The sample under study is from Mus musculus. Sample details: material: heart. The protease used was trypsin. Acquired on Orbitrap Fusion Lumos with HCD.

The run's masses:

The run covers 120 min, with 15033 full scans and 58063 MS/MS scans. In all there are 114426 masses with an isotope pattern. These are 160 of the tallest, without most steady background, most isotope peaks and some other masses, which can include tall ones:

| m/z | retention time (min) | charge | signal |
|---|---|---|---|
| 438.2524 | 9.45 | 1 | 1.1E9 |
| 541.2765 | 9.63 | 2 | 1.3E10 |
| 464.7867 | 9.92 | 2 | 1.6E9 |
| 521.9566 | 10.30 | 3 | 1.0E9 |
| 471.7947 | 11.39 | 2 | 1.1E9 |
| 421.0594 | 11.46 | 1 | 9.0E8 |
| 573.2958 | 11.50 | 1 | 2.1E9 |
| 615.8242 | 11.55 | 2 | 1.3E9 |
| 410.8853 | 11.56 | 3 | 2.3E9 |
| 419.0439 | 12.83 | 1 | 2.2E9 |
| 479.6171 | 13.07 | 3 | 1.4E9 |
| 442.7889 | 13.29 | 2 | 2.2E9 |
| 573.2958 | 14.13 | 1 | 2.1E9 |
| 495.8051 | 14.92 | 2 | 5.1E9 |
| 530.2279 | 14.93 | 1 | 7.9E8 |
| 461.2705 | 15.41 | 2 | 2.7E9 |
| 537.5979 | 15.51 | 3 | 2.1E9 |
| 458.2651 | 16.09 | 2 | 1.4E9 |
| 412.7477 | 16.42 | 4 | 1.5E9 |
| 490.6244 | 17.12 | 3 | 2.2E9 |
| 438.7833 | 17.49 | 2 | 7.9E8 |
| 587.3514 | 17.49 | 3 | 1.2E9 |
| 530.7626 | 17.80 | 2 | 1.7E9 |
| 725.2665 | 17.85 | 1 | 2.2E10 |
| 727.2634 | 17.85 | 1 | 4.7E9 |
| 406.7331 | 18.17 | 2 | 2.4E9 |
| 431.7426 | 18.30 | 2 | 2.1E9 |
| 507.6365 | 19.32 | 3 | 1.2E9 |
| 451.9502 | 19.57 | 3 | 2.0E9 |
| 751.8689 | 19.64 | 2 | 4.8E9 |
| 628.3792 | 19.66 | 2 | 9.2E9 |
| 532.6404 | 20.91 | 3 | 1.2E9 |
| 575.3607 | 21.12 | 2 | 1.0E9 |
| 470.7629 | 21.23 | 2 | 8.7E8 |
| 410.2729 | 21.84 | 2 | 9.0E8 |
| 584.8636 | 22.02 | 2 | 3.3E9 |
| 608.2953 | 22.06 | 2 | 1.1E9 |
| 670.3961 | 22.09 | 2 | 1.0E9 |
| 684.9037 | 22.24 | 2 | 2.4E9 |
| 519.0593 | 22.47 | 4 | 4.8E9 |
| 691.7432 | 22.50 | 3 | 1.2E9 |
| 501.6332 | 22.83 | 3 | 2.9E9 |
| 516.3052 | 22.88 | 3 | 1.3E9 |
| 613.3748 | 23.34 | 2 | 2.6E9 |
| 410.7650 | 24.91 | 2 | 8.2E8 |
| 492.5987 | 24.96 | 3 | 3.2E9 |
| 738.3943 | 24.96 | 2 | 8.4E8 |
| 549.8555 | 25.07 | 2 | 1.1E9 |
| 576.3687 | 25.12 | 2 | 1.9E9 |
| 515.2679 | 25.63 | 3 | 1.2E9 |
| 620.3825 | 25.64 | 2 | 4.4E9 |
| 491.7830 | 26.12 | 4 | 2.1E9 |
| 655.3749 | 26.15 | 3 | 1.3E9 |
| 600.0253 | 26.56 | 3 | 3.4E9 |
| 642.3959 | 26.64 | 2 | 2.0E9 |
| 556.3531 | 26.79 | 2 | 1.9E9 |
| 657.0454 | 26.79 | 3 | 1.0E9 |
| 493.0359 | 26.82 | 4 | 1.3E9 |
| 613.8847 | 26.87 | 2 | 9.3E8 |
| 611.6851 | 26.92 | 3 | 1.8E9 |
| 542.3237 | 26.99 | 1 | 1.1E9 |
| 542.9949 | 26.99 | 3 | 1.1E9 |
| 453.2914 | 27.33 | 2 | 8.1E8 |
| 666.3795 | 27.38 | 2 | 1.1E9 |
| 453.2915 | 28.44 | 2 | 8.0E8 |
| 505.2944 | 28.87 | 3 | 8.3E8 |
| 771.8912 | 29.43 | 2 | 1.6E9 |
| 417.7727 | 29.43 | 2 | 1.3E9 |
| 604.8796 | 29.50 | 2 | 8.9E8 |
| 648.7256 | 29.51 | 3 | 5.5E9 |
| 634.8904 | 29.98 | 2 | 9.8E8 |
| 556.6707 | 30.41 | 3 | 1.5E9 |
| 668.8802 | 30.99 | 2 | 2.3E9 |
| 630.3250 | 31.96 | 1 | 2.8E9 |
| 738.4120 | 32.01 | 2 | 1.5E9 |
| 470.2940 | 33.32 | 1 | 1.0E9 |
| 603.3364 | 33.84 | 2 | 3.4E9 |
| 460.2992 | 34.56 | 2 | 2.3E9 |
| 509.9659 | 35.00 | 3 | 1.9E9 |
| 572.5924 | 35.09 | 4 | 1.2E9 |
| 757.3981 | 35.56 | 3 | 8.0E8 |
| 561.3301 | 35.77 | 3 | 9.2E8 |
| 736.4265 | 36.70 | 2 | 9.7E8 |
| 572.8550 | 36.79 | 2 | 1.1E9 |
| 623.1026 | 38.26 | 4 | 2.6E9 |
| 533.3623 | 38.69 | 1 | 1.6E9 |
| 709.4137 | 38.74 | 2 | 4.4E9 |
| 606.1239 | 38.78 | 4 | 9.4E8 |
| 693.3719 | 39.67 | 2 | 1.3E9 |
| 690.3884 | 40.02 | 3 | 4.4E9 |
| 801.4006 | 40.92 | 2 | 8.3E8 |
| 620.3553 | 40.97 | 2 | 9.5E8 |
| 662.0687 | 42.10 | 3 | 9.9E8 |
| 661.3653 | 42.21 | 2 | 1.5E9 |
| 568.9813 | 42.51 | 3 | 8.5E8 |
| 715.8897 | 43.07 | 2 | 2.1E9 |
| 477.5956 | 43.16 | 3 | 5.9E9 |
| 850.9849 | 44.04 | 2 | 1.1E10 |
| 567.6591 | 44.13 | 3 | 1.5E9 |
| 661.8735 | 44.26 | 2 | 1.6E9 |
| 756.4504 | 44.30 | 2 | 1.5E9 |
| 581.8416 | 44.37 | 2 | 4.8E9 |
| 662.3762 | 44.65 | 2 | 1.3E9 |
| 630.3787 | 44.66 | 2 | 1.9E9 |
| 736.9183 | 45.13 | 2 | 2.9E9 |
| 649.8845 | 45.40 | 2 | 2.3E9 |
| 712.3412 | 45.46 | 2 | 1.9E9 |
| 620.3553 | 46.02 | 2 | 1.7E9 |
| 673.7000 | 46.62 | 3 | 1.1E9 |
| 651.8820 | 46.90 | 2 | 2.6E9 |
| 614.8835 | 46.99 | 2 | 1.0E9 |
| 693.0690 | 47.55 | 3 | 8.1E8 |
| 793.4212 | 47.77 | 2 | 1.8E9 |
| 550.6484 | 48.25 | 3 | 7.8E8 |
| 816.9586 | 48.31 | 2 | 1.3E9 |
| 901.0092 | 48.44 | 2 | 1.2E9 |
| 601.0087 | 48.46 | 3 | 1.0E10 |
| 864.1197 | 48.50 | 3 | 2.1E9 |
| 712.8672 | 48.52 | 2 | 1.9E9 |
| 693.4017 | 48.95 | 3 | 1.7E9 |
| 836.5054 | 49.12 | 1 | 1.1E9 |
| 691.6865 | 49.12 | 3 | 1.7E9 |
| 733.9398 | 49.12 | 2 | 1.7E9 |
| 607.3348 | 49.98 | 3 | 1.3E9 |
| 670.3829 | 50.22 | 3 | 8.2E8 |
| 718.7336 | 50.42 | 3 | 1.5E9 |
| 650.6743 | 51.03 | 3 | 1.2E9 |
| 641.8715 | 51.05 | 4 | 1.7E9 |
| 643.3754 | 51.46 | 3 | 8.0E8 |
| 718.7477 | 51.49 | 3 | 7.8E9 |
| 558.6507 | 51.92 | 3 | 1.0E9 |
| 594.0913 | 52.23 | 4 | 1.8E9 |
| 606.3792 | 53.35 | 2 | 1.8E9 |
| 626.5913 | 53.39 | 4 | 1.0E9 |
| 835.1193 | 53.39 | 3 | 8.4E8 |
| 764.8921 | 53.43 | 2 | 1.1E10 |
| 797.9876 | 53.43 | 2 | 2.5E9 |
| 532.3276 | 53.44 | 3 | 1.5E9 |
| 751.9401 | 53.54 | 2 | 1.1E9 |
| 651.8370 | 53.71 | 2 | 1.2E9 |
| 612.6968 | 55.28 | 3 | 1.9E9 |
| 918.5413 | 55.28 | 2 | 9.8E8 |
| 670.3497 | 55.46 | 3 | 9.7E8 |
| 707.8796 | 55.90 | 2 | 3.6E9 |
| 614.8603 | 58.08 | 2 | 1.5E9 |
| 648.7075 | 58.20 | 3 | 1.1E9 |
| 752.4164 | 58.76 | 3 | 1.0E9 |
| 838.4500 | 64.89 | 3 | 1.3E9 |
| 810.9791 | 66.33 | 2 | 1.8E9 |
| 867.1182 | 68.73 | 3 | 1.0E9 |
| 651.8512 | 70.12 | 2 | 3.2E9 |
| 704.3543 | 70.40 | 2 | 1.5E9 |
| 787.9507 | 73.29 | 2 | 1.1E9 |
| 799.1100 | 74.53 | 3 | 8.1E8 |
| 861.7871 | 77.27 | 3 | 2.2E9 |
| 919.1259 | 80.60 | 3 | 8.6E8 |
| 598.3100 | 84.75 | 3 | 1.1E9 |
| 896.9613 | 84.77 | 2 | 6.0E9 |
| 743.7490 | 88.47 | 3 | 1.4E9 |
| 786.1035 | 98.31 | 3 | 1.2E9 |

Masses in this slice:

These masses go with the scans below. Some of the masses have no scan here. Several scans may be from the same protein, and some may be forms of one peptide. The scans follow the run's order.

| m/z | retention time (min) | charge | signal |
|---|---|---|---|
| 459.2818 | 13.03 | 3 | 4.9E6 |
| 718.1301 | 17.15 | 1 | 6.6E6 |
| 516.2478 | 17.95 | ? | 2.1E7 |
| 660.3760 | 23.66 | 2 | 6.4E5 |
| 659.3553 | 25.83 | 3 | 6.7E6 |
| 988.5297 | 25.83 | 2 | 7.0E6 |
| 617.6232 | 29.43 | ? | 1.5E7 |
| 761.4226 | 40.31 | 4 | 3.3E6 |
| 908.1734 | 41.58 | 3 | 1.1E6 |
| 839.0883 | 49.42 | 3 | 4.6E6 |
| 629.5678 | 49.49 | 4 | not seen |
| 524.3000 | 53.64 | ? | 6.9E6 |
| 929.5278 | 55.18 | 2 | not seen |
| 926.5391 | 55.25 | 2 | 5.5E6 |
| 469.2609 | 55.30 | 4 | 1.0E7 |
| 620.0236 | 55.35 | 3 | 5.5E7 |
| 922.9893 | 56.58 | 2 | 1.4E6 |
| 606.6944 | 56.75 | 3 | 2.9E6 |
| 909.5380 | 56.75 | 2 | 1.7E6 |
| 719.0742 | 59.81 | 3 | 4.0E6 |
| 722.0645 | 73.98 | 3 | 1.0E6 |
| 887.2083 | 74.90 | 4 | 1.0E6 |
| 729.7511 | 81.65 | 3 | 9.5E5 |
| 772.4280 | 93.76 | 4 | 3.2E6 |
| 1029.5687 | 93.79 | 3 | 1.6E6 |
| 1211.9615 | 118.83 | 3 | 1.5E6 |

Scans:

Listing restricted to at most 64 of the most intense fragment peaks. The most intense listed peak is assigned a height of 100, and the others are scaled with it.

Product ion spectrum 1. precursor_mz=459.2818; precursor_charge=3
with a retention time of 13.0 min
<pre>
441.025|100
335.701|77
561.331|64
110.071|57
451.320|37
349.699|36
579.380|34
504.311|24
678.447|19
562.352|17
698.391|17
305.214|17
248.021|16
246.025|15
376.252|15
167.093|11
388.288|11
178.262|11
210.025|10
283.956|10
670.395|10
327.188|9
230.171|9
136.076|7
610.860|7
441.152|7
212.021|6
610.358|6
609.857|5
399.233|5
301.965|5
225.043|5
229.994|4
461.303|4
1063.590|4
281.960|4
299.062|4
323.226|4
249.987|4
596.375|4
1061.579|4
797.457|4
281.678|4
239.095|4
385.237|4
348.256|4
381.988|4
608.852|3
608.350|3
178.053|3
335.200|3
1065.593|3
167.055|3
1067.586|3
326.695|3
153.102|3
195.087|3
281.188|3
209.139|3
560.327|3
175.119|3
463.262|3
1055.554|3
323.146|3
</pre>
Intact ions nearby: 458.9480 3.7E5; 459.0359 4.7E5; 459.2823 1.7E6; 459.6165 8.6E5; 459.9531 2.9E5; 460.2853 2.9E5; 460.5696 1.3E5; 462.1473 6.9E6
Best match: (+304.21)-AQGHVQK(+304.21)
Confidence: 0.99
Peak assignments: {"Imm-H": 110.071, "int(GH-CO)": 167.093, "int(GH)": 195.087, "y2-NH3^2": 281.678, "whole tag": 305.214, "int(QGH)": 323.146, "a1": 348.256, "b4^2": 349.699, "b1": 376.252, "b5^2": 399.233, "y1": 451.320, "b6^2": 463.262, "b2": 504.311, "b3": 561.331, "y2-NH3": 562.352, "y2": 579.380, "a4": 670.395, "y3": 678.447, "b4": 698.391, "b5": 797.457}

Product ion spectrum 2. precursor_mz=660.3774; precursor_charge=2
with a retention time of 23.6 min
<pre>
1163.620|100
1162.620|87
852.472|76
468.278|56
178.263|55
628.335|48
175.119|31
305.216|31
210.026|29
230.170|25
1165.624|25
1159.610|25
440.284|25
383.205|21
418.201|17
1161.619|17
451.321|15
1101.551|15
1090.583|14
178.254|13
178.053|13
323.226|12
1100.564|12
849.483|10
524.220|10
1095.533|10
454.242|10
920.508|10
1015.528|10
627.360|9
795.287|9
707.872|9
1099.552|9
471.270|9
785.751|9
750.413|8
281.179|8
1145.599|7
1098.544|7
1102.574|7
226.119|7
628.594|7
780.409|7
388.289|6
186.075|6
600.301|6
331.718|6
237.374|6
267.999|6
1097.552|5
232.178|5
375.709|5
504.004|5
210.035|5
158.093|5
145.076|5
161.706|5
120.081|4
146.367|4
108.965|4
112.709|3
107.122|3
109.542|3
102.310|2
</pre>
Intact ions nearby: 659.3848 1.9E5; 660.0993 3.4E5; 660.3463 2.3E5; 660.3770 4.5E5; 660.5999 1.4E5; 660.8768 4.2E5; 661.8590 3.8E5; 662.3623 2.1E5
Best match: (+304.21)-YPQGVAPQR
Confidence: 0.99
Peak assignments: {"y1-NH3": 158.093, "y1": 175.119, "whole tag": 305.216, "y3-NH3": 383.205, "a1": 440.284, "y4-NH3": 454.242, "b1": 468.278, "y4": 471.270, "y6": 627.360, "b4": 750.413, "b5": 849.483, "y8": 852.472}

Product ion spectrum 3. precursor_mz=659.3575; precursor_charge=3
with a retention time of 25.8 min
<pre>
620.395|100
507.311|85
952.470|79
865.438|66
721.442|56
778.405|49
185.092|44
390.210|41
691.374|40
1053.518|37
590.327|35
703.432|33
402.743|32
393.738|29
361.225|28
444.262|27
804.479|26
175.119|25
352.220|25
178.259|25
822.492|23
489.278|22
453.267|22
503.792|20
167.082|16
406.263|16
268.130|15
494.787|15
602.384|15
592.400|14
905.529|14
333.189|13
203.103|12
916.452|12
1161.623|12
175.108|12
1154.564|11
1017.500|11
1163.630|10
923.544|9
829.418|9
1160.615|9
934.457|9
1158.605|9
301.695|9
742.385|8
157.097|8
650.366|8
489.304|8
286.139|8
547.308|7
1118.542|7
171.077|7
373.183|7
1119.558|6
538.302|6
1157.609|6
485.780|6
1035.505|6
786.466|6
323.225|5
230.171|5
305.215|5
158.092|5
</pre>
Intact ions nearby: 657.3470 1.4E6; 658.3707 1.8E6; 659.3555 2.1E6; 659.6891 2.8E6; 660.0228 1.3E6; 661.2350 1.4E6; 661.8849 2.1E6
Best match: (+304.21)-TTITTTTSSSTTVGSAR
Confidence: 0.99
Peak assignments: {"int(VG)": 157.097, "y1-NH3": 158.092, "int(TT-CO)": 175.108, "y1": 175.119, "int(TT-H2O)": 185.092, "int(TT)": 203.103, "whole tag": 305.215, "y3": 333.189, "y4-NH3": 373.183, "y4": 390.210, "b1": 406.263, "y5": 489.278, "b2-H2O": 489.304, "b2": 507.311, "y6": 590.327, "a3": 592.400, "b3-H2O": 602.384, "b3": 620.395, "y7": 691.374, "b4-H2O": 703.432, "b4": 721.442, "y8": 778.405, "b5-H2O": 804.479, "b5": 822.492, "y9": 865.438, "b6-H2O": 905.529, "b6": 923.544, "y10-H2O": 934.457, "y10": 952.470, "y11-H2O": 1035.505, "y11": 1053.518, "y12": 1154.564}

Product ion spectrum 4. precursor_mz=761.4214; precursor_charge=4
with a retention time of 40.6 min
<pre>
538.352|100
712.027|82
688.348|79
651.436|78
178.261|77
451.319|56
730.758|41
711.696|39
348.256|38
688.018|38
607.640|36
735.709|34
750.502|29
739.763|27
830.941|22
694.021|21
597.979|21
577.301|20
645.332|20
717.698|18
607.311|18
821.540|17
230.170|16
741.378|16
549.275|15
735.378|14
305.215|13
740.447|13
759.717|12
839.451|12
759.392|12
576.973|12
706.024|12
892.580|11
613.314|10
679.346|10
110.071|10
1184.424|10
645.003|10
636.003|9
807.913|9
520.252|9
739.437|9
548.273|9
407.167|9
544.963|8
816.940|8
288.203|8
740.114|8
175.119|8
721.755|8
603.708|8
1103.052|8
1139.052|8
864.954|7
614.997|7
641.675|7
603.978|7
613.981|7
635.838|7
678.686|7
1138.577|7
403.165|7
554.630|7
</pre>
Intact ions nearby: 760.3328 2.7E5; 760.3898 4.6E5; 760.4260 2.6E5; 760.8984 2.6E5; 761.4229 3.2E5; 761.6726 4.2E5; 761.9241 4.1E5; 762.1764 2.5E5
Best match: QGTHITVVAHSRPVGHC(+57.02)LEAAAVLSK(+304.21)
Confidence: 0.90
Peak assignments: {"Imm-H": 110.071, "whole tag": 305.215, "int(C(+57.02)LE)": 403.165, "b4-NH3": 407.167, "y1": 451.319, "b5-NH3": 520.252, "y2": 538.352, "b17^3": 613.314, "b12-NH3^2": 635.838, "y3": 651.436, "b19^3": 694.021, "b20^3": 717.698, "b21^3": 741.378, "y4": 750.502, "y5": 821.540, "b16-NH3^2": 830.941, "b16^2": 839.451, "y6": 892.580, "b21-NH3^2": 1103.052, "b22-NH3^2": 1138.577}

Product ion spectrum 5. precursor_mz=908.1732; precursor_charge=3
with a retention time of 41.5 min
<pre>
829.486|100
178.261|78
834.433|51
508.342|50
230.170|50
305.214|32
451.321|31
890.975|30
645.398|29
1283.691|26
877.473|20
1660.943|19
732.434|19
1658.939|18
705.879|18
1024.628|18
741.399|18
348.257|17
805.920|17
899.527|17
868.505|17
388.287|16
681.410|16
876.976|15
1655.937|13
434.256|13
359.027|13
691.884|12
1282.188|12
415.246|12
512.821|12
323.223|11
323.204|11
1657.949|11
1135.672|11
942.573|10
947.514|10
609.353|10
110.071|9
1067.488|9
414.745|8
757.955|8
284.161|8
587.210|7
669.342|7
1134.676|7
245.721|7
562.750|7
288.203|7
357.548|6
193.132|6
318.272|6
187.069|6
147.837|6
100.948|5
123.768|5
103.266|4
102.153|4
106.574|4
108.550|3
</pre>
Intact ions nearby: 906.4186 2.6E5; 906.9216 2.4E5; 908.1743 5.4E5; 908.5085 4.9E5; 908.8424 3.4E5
Best match: (+304.21)-ESAK(+304.21)PC(+57.02)EAEGILPSHGK(+304.21)
Confidence: 0.99
Peak assignments: {"Imm-H": 110.071, "whole tag": 305.214, "y3^2": 323.204, "y5^2": 415.246, "b1": 434.256, "y1": 451.321, "y2": 508.342, "b4^2": 512.821, "int(PC(+57.02)EAE)": 587.210, "y3": 645.398, "b7^2": 705.879, "y4": 732.434, "b8^2": 741.399, "b9^2": 805.920, "y5": 829.486, "b10^2": 834.433, "b11^2": 890.975, "y6": 942.573, "b12^2": 947.514, "b4": 1024.628}

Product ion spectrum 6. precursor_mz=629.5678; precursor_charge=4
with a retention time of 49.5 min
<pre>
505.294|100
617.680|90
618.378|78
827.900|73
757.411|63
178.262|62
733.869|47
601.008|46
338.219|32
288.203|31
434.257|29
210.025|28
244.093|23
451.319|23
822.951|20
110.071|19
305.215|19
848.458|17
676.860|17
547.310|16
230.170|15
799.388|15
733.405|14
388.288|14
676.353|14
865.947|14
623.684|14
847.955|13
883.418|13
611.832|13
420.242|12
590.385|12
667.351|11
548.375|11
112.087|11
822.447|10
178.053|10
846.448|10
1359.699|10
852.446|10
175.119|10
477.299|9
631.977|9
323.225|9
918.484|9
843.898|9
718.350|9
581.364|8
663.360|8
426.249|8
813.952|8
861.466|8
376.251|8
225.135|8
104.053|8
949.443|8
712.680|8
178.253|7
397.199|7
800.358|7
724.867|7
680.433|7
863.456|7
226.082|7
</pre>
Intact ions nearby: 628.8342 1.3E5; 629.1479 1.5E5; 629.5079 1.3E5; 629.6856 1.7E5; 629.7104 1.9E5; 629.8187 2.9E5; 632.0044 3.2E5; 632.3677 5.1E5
Best match: (+304.21)-EAIN(+0.98)QGMDEELERDEK(+304.21)
Confidence: 0.98
Peak assignments: {"Imm-M": 104.053, "Imm-R-NH3": 112.087, "int(N(+0.98)Q)": 244.093, "whole tag": 305.215, "y4^2": 426.249, "b1": 434.257, "y1": 451.319, "a2": 477.299, "b2": 505.294, "y6^2": 547.310, "a3": 590.385, "y7^2": 611.832, "b3": 618.378, "y8-H2O^2": 667.351, "y8^2": 676.353, "y8^2 iso1": 676.860, "y9-H2O^2": 724.867, "b4": 733.405, "y9^2": 733.869, "y10^2": 799.388, "y11^2": 827.900, "b5": 861.466, "y12-NH3^2": 883.418, "b6": 918.484, "y13^2": 949.443}

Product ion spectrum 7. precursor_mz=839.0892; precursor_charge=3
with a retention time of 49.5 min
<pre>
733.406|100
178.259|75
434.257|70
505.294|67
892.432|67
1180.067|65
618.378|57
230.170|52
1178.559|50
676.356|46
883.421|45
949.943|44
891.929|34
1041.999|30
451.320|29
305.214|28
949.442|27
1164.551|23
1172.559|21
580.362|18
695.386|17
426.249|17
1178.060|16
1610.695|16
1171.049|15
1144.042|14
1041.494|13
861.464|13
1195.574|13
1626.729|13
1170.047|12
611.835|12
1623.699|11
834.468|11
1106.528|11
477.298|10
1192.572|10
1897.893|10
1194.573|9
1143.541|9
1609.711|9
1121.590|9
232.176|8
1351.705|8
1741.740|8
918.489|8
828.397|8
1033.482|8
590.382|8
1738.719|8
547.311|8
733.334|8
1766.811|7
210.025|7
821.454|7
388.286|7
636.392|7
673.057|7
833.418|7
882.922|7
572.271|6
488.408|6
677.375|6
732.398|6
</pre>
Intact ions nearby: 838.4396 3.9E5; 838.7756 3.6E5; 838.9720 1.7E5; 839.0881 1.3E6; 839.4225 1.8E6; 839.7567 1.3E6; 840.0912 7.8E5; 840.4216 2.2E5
Same neutral mass as scan 6, at another charge and at about the same time. Recurring here: scan 6's b5, b6, y1, y4^2, y6^2, y7^2, y8^2 and y13^2.
Best match: (+304.21)-EAIN(+0.98)QGMDEELERDEK(+304.21)
Confidence: 0.99
Peak assignments: {"whole tag": 305.214, "y4^2": 426.249, "b1": 434.257, "y1": 451.320, "a2": 477.298, "b2": 505.294, "y6^2": 547.311, "y2": 580.362, "a3": 590.382, "y7^2": 611.835, "b3": 618.378, "y8^2": 676.356, "y3-H2O": 677.375, "y3": 695.386, "b4": 733.406, "prec-NH3^3": 833.418, "y4-NH3": 834.468, "b5": 861.464, "y12-H2O^2": 882.922, "y12-NH3^2": 883.421, "y12^2": 891.929, "y12^2 iso1": 892.432, "b6": 918.489, "y13^2": 949.442, "y13^2 iso1": 949.943, "y15^2": 1041.494, "y15^2 iso1": 1041.999, "b8": 1164.551, "y8": 1351.705, "y13": 1897.893}

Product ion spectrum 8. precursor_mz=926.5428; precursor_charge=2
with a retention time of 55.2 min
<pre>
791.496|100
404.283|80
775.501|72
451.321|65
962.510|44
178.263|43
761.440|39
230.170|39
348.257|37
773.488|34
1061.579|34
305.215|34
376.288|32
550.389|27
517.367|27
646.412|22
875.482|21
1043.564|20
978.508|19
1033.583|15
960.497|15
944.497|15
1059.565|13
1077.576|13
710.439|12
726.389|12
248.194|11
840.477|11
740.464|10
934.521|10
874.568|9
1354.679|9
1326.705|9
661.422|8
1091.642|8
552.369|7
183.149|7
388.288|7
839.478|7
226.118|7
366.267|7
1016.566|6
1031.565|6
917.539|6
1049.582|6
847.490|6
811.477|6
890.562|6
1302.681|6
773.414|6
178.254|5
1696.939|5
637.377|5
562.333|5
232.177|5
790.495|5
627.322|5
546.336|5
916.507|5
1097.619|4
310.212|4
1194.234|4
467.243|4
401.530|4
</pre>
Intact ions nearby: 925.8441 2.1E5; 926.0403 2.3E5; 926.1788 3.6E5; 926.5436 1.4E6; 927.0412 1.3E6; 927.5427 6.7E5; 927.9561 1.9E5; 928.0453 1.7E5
Best match: (+304.21)-VLEDNSVP(+15.99)QVK(+304.21)
Confidence: 0.75
Peak assignments: {"whole tag": 305.215, "a1": 376.288, "b1": 404.283, "y1": 451.321, "b2": 517.367, "y2": 550.389, "b3": 646.412, "y3-NH3": 661.422, "b4": 761.440, "y4-H2O": 773.488, "y4": 791.496, "a5": 847.490, "b5": 875.482, "y5": 890.562, "prec-H2O^2": 917.539, "a6": 934.521, "b6-H2O": 944.497, "b6": 962.510, "a7": 1033.583, "b7-H2O": 1043.564, "b7": 1061.579, "y7": 1091.642, "b9": 1302.681}

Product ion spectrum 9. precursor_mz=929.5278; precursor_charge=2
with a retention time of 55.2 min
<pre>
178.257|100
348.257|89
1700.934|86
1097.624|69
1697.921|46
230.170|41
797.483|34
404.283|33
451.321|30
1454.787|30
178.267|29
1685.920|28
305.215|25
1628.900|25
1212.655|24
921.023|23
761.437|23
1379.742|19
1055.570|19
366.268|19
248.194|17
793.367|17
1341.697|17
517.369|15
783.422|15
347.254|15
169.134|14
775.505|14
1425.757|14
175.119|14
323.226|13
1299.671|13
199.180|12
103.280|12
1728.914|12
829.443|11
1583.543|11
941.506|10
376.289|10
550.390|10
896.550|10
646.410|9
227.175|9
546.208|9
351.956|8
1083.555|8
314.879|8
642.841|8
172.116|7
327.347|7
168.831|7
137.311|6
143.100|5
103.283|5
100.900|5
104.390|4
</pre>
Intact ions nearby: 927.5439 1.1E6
Best match: not identified

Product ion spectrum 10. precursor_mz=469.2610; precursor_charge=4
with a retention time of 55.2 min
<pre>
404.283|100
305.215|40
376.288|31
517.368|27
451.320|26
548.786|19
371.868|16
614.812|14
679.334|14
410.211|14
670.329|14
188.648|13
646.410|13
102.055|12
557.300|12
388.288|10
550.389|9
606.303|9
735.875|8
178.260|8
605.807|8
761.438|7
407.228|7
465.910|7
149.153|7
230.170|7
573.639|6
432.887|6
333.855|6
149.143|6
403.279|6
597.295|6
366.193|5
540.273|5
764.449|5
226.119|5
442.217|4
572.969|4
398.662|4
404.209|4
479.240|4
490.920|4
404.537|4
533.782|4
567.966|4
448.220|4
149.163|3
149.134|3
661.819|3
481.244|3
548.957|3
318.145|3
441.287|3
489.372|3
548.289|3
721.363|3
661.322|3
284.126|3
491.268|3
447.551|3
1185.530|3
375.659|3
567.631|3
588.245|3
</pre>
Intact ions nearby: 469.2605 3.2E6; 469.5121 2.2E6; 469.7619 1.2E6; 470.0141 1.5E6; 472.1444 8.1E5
Best match: no peptide assigned

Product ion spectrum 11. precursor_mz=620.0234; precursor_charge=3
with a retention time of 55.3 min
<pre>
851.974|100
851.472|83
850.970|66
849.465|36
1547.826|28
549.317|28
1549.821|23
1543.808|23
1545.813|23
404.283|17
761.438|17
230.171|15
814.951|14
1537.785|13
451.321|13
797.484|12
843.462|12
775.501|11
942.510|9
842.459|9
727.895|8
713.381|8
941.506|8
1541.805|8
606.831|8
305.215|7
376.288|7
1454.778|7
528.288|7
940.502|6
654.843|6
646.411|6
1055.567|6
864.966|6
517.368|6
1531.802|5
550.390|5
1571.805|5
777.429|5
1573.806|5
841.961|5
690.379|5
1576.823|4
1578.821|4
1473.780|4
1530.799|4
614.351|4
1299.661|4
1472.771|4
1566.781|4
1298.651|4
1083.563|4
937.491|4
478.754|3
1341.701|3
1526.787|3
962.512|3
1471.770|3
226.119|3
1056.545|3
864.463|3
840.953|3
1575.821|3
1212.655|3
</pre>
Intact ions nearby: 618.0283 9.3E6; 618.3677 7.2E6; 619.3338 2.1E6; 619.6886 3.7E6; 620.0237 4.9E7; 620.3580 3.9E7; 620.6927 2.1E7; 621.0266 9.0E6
Best match: none found

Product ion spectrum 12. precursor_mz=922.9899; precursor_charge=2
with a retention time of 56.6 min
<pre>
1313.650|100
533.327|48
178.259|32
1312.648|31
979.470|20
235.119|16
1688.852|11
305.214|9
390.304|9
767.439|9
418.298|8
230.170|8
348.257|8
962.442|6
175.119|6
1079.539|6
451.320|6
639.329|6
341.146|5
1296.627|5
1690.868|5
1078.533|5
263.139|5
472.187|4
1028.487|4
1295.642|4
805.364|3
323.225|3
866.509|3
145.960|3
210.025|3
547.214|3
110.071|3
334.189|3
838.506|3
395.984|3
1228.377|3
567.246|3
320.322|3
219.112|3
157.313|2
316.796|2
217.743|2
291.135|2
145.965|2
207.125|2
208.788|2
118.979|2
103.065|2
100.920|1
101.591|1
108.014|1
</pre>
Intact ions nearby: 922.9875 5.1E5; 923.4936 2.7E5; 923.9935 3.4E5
Best match: (+304.21)-IDPHVPNEMLYGR
Confidence: 0.99
Peak assignments: {"Imm-H": 110.071, "y1": 175.119, "whole tag": 305.214, "int(PHV)": 334.189, "int(PNE)": 341.146, "a1": 390.304, "b1": 418.298, "int(PNEM)": 472.187, "b2": 533.327, "y5": 639.329, "b4": 767.439, "a5": 838.506, "b5": 866.509, "y8-NH3": 962.442, "y8": 979.470, "y9": 1078.533, "y9 iso1": 1079.539, "y11": 1312.648}

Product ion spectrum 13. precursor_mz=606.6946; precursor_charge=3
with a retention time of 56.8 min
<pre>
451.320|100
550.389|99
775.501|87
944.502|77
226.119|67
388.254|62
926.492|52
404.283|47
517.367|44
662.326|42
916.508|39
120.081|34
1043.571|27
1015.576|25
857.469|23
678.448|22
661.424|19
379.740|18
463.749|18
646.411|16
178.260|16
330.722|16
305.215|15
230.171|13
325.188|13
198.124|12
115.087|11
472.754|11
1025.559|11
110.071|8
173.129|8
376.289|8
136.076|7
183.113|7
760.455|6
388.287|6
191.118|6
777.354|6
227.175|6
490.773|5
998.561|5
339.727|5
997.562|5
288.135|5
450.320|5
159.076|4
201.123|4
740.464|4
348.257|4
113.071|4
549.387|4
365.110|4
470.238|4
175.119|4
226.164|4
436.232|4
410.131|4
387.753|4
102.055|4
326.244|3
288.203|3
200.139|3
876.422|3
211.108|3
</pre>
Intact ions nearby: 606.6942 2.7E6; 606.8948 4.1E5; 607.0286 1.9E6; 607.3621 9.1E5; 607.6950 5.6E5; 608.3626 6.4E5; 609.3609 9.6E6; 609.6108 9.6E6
Best match: (+304.21)-VLED(-18.01)NSVPQVK(+304.21)
Confidence: 0.85
Peak assignments: {"Imm-E": 102.055, "int(PQ-CO)": 198.124, "int(PQ)": 226.119, "y1^2": 226.164, "whole tag": 305.215, "int(VPQ)": 325.188, "y3^2": 339.727, "a1": 376.289, "y4-NH3^2": 379.740, "y4^2": 388.254, "b1": 404.283, "y1": 451.320, "b2": 517.367, "y2": 550.389, "b3": 646.411, "y3-NH3": 661.424, "y3": 678.448, "y4": 775.501, "b5": 857.469, "a6": 916.508, "b6-H2O": 926.492, "b6": 944.502, "a7": 1015.576, "b7-H2O": 1025.559, "b7": 1043.571}

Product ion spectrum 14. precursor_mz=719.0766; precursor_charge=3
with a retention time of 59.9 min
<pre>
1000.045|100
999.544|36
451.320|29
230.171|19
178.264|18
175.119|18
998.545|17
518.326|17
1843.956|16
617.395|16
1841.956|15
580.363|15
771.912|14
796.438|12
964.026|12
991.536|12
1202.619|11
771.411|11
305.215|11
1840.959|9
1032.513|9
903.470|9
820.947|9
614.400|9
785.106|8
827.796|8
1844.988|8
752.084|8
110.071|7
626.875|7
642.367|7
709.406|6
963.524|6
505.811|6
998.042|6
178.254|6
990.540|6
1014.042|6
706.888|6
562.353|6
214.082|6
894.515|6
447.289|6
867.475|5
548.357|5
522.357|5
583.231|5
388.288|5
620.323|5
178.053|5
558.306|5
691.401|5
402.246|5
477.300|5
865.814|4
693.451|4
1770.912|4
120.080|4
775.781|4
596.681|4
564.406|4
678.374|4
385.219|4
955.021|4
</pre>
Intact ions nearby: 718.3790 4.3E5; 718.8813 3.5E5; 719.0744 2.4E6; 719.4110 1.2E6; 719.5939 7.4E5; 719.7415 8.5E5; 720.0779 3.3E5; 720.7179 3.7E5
Best match: (+304.21)-SK(+304.21)EGIEC(+57.02)EVINLR
Confidence: 0.99
Peak assignments: {"y1": 175.119, "whole tag": 305.215, "y3-NH3": 385.219, "y3": 402.246, "b3^2": 477.300, "b4^2": 505.811, "b5^2": 562.353, "y5": 614.400, "b6^2": 626.875, "b7^2": 706.888, "b8^2": 771.411, "b8^2 iso1": 771.912, "b9^2": 820.947, "y7": 903.470, "y8": 1032.513, "y10": 1202.619}

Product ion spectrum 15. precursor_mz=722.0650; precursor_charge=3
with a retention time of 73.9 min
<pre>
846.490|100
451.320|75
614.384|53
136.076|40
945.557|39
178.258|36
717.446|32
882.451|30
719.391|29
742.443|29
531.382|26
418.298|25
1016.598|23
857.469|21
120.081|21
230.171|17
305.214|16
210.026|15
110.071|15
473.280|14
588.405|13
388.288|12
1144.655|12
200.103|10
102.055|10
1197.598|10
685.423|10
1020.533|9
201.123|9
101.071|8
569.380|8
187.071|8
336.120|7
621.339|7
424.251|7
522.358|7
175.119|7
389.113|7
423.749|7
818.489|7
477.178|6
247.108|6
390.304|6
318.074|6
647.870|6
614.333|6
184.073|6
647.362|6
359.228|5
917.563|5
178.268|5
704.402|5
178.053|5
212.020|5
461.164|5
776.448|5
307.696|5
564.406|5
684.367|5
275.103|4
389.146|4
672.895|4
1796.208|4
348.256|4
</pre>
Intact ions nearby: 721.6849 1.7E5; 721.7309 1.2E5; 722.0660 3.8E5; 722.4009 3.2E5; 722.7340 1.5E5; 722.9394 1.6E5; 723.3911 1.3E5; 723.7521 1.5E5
Best match: (+304.21)-LLGEEVAQYDGAYK(+304.21)
Confidence: 0.99
Peak assignments: {"Imm-Q": 101.071, "Imm-E": 102.055, "Imm-Y": 136.076, "int(GE)": 187.071, "int(AQ)": 200.103, "whole tag": 305.214, "y2^2": 307.696, "int(YDG)": 336.120, "a1": 390.304, "b1": 418.298, "y1": 451.320, "b2": 531.382, "b3": 588.405, "y2": 614.384, "y3": 685.423, "b4": 717.446, "y4": 742.443, "a5": 818.489, "b5": 846.490, "y5": 857.469, "a6": 917.563, "b6": 945.557, "b7": 1016.598, "y6": 1020.533, "b8": 1144.655}

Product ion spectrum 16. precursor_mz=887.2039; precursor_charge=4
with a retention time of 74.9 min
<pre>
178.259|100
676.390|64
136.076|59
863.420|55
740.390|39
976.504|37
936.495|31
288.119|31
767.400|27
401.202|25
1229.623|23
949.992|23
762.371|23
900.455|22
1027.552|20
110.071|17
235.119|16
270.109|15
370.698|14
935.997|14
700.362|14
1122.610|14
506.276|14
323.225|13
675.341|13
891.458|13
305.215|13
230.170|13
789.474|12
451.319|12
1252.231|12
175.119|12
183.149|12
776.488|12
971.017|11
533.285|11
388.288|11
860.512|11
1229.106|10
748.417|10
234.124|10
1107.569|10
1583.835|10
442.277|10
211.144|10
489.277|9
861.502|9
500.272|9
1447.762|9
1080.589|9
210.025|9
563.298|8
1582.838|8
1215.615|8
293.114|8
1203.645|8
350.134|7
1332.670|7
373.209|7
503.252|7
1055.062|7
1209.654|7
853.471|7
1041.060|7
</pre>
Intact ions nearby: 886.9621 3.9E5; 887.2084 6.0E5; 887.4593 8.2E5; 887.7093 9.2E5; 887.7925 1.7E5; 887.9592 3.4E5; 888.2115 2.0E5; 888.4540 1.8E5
Best match: NFGEEK(+304.21)IPQSHIQQIC(+57.02)ENILTSGENLSR
Confidence: 0.90
Peak assignments: {"Imm-H": 110.071, "y1": 175.119, "a2": 234.124, "whole tag": 305.215, "y4": 489.277, "y6": 675.341, "int(GEEK(+304.21))": 748.417, "y7": 762.371, "y8": 863.420, "b14^2": 971.017, "y9": 976.504, "b15^2": 1027.552, "b16^2": 1107.569, "b7": 1122.610, "b18^2": 1229.106, "y12": 1332.670}

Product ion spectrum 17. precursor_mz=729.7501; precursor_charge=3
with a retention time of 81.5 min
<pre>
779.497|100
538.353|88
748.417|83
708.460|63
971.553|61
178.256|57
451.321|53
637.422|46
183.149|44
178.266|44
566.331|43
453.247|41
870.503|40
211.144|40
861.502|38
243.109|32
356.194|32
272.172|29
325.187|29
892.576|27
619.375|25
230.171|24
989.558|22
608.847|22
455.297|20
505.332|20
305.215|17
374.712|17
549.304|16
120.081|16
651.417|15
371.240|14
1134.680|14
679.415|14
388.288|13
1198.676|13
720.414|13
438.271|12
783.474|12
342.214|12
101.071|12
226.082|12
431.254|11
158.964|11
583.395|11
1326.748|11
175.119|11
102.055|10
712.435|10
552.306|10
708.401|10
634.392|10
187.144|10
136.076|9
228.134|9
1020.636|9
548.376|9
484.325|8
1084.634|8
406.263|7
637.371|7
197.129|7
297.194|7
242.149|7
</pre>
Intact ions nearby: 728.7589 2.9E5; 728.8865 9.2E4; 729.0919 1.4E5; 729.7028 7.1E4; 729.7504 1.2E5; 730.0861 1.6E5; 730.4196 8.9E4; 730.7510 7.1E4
Best match: (+304.21)-TVNELQNLTSAEVIVPR
Confidence: 0.99
Peak assignments: {"Imm-Q": 101.071, "Imm-E": 102.055, "y1": 175.119, "y2": 272.172, "whole tag": 305.215, "int(LQN)": 356.194, "y3": 371.240, "b1": 406.263, "y4": 484.325, "b2": 505.332, "y5": 583.395, "b3": 619.375, "y6": 712.435, "y13^2": 720.414, "b4": 748.417, "y7": 783.474, "b5": 861.502, "y8": 870.503, "y9": 971.553, "b6": 989.558, "y10": 1084.634, "y11": 1198.676, "y12": 1326.748}

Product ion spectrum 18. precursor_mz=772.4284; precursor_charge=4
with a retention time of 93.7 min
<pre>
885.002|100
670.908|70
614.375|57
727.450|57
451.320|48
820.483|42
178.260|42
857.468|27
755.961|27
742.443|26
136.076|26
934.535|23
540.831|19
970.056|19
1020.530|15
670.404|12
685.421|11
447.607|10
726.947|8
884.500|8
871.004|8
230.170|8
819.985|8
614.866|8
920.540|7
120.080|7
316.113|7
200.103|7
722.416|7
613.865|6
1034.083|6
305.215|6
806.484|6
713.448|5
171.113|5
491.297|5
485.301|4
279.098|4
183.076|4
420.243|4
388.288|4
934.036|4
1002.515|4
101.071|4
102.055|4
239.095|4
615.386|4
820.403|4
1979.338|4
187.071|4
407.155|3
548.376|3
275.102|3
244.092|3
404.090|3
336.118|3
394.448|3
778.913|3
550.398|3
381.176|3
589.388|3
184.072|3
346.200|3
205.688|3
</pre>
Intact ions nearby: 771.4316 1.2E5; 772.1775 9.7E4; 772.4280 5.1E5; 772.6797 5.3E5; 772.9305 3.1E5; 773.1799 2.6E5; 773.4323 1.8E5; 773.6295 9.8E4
Relative to scan 15, this peptide measures about 922.51 Da heavier. Recurring here: scan 15's y1, y3, y4, y5 and y6.
Best match: (+304.21)-DEK(+304.21)VFLLGEEVAQYDGAYK(+304.21)
Confidence: 0.99
Peak assignments: {"Imm-Q": 101.071, "Imm-E": 102.055, "Imm-F": 120.080, "Imm-Y": 136.076, "int(LG)": 171.113, "int(GE)": 187.071, "int(AQ)": 200.103, "int(DGA)": 244.092, "int(YD)": 279.098, "whole tag": 305.215, "int(GEE)": 316.113, "int(YDG)": 336.118, "int(QYD)": 407.155, "b1": 420.243, "y1": 451.320, "b3^2": 491.297, "b4^2": 540.831, "b6^2": 670.908, "y3": 685.421, "b7^2": 727.450, "y4": 742.443, "b8^2": 755.961, "b9^2": 820.483, "y5": 857.468, "b10^2": 885.002, "b11^2": 934.535, "b12^2": 970.056, "y6-H2O": 1002.515, "y6": 1020.530, "b13^2": 1034.083}

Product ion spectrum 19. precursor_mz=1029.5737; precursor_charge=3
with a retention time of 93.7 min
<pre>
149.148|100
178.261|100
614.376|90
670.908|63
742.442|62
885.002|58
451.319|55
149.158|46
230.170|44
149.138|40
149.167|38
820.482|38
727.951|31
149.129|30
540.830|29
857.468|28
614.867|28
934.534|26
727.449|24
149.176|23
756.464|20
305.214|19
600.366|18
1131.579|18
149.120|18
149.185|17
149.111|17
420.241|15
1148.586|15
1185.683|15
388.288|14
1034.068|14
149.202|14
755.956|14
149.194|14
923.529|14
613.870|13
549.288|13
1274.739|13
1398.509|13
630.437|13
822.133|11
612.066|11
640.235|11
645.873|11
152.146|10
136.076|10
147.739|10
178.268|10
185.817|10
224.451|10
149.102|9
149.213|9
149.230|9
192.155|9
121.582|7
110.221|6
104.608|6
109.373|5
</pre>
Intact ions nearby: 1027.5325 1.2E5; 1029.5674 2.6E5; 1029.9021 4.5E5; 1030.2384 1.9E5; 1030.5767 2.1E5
Same neutral mass as scan 18, in a different charge state and at about the same time. Recurring here: that scan's b7^2, b8^2, b9^2, b10^2, b11^2, y1, y4 and y5.
Best match: (+304.21)-DEK(+304.21)VFLLGEEVAQYDGAYK(+304.21)
Confidence: 0.99
Peak assignments: {"Imm-Y": 136.076, "whole tag": 305.214, "b1": 420.241, "y1": 451.319, "b4^2": 540.830, "b2": 549.288, "y2": 614.376, "b6^2": 670.908, "b7^2": 727.449, "b7^2 iso1": 727.951, "y4": 742.442, "b8^2": 755.956, "b8^2 iso1": 756.464, "b9^2": 820.482, "y5": 857.468, "b10^2": 885.002, "b11^2": 934.534, "y7": 1148.586}

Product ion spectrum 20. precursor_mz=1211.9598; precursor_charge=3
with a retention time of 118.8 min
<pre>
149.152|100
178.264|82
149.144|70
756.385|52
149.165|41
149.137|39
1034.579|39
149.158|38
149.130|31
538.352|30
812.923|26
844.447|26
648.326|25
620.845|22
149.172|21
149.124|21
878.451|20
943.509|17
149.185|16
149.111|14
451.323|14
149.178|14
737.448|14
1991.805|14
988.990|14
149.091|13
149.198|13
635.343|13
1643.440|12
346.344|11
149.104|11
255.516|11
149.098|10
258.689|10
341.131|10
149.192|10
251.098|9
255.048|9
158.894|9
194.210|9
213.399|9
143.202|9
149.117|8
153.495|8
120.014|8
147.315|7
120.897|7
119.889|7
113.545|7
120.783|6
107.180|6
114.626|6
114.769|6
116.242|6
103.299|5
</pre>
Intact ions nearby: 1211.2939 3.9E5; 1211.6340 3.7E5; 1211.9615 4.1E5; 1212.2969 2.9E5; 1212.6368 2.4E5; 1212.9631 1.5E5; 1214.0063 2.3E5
Best match: (+304.21)-DNNPVVM(+15.99)LENELMYGVAFELPAEAQSK(+304.21) isolated at M+1
Confidence: 0.65
Alternative assignments: (+304.21)-DNNPVVMLENELM(+15.99)YGVAFELPAEAQSK(+304.21) isolated at M+1 0.20
The doubt is over which residue is modified.
Peak assignments (top candidate): {"y1": 451.323, "y2": 538.352, "b3": 648.326, "y4": 737.448, "b5": 844.447, "b6": 943.509, "y7": 1034.579}

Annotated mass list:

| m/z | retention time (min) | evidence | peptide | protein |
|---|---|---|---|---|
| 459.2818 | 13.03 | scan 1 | (+304.21)-AQGHVQK(+304.21) | Ndufv3 |
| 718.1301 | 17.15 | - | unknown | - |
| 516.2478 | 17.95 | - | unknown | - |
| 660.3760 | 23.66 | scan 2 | (+304.21)-YPQGVAPQR | Igf2bp2 |
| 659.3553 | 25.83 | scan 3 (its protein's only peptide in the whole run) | (+304.21)-TTITTTTSSSTTVGSAR | Myadm (rests on one peptide) |
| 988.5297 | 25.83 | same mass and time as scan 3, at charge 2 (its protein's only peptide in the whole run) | (+304.21)-TTITTTTSSSTTVGSAR | Myadm (rests on one peptide) |
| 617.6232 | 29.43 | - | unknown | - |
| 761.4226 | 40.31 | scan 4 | QGTHITVVAHSRPVGHC(+57.02)LEAAAVLSK(+304.21) | Pdhb |
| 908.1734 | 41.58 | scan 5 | (+304.21)-ESAK(+304.21)PC(+57.02)EAEGILPSHGK(+304.21) | Ndufv3 |
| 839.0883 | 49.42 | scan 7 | (+304.21)-EAIN(+0.98)QGMDEELERDEK(+304.21) | Pdhb |
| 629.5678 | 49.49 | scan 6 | (+304.21)-EAIN(+0.98)QGMDEELERDEK(+304.21) | Pdhb |
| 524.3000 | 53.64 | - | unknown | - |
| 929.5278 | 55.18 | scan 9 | unknown | - |
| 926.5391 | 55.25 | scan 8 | (+304.21)-VLEDNSVP(+15.99)QVK(+304.21) (uncertain) | Pdhb, if the peptide is right |
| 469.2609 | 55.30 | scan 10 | unknown | - |
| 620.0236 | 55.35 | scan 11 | unknown | - |
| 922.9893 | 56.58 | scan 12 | (+304.21)-IDPHVPNEMLYGR | Lancl1 |
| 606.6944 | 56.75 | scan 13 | (+304.21)-VLED(-18.01)NSVPQVK(+304.21) | Pdhb |
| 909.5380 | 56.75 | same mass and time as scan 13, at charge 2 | (+304.21)-VLED(-18.01)NSVPQVK(+304.21) | Pdhb |
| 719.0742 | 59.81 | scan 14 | (+304.21)-SK(+304.21)EGIEC(+57.02)EVINLR | Pdhb |
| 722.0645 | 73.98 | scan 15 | (+304.21)-LLGEEVAQYDGAYK(+304.21) | Pdhb |
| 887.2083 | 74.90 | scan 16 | NFGEEK(+304.21)IPQSHIQQIC(+57.02)ENILTSGENLSR | Lancl1 |
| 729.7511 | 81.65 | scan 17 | (+304.21)-TVNELQNLTSAEVIVPR | Igf2bp2 |
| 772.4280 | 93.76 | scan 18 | (+304.21)-DEK(+304.21)VFLLGEEVAQYDGAYK(+304.21) | Pdhb |
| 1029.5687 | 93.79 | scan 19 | (+304.21)-DEK(+304.21)VFLLGEEVAQYDGAYK(+304.21) | Pdhb |
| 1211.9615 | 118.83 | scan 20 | (+304.21)-DNNPVVM(+15.99)LENELMYGVAFELPAEAQSK(+304.21) isolated at M+1 (site uncertain) | Pdhb |

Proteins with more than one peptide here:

- Scans 1 and 5: 2 peptides of NADH:ubiquinone oxidoreductase core subunit V3 (Ndufv3, Q3U422). These scans cover residues 141-147 and 278-294 of its 468 residues.
- Scans 2 and 17: 2 peptides of Insulin-like growth factor 2 mRNA-binding protein 2 (Igf2bp2, Q5SF07). These scans cover residues 524-540 and 582-590 of its 592 residues.
- Scans 4, 6, 7, 13, 14, 15, 18, 19 and 20: 7 peptides of Pyruvate dehydrogenase E1 component subunit beta, mitochondrial (Pdhb, Q9D051). These scans cover residues 37-68, 193-219, 233-269 and 337-347 of its 359 residues. Scan 8 may belong here too.
- Scans 12 and 16: 2 peptides of Glutathione S-transferase LANCL1 (Lancl1, O89112). These scans cover residues 143-155 and 168-195 of its 399 residues.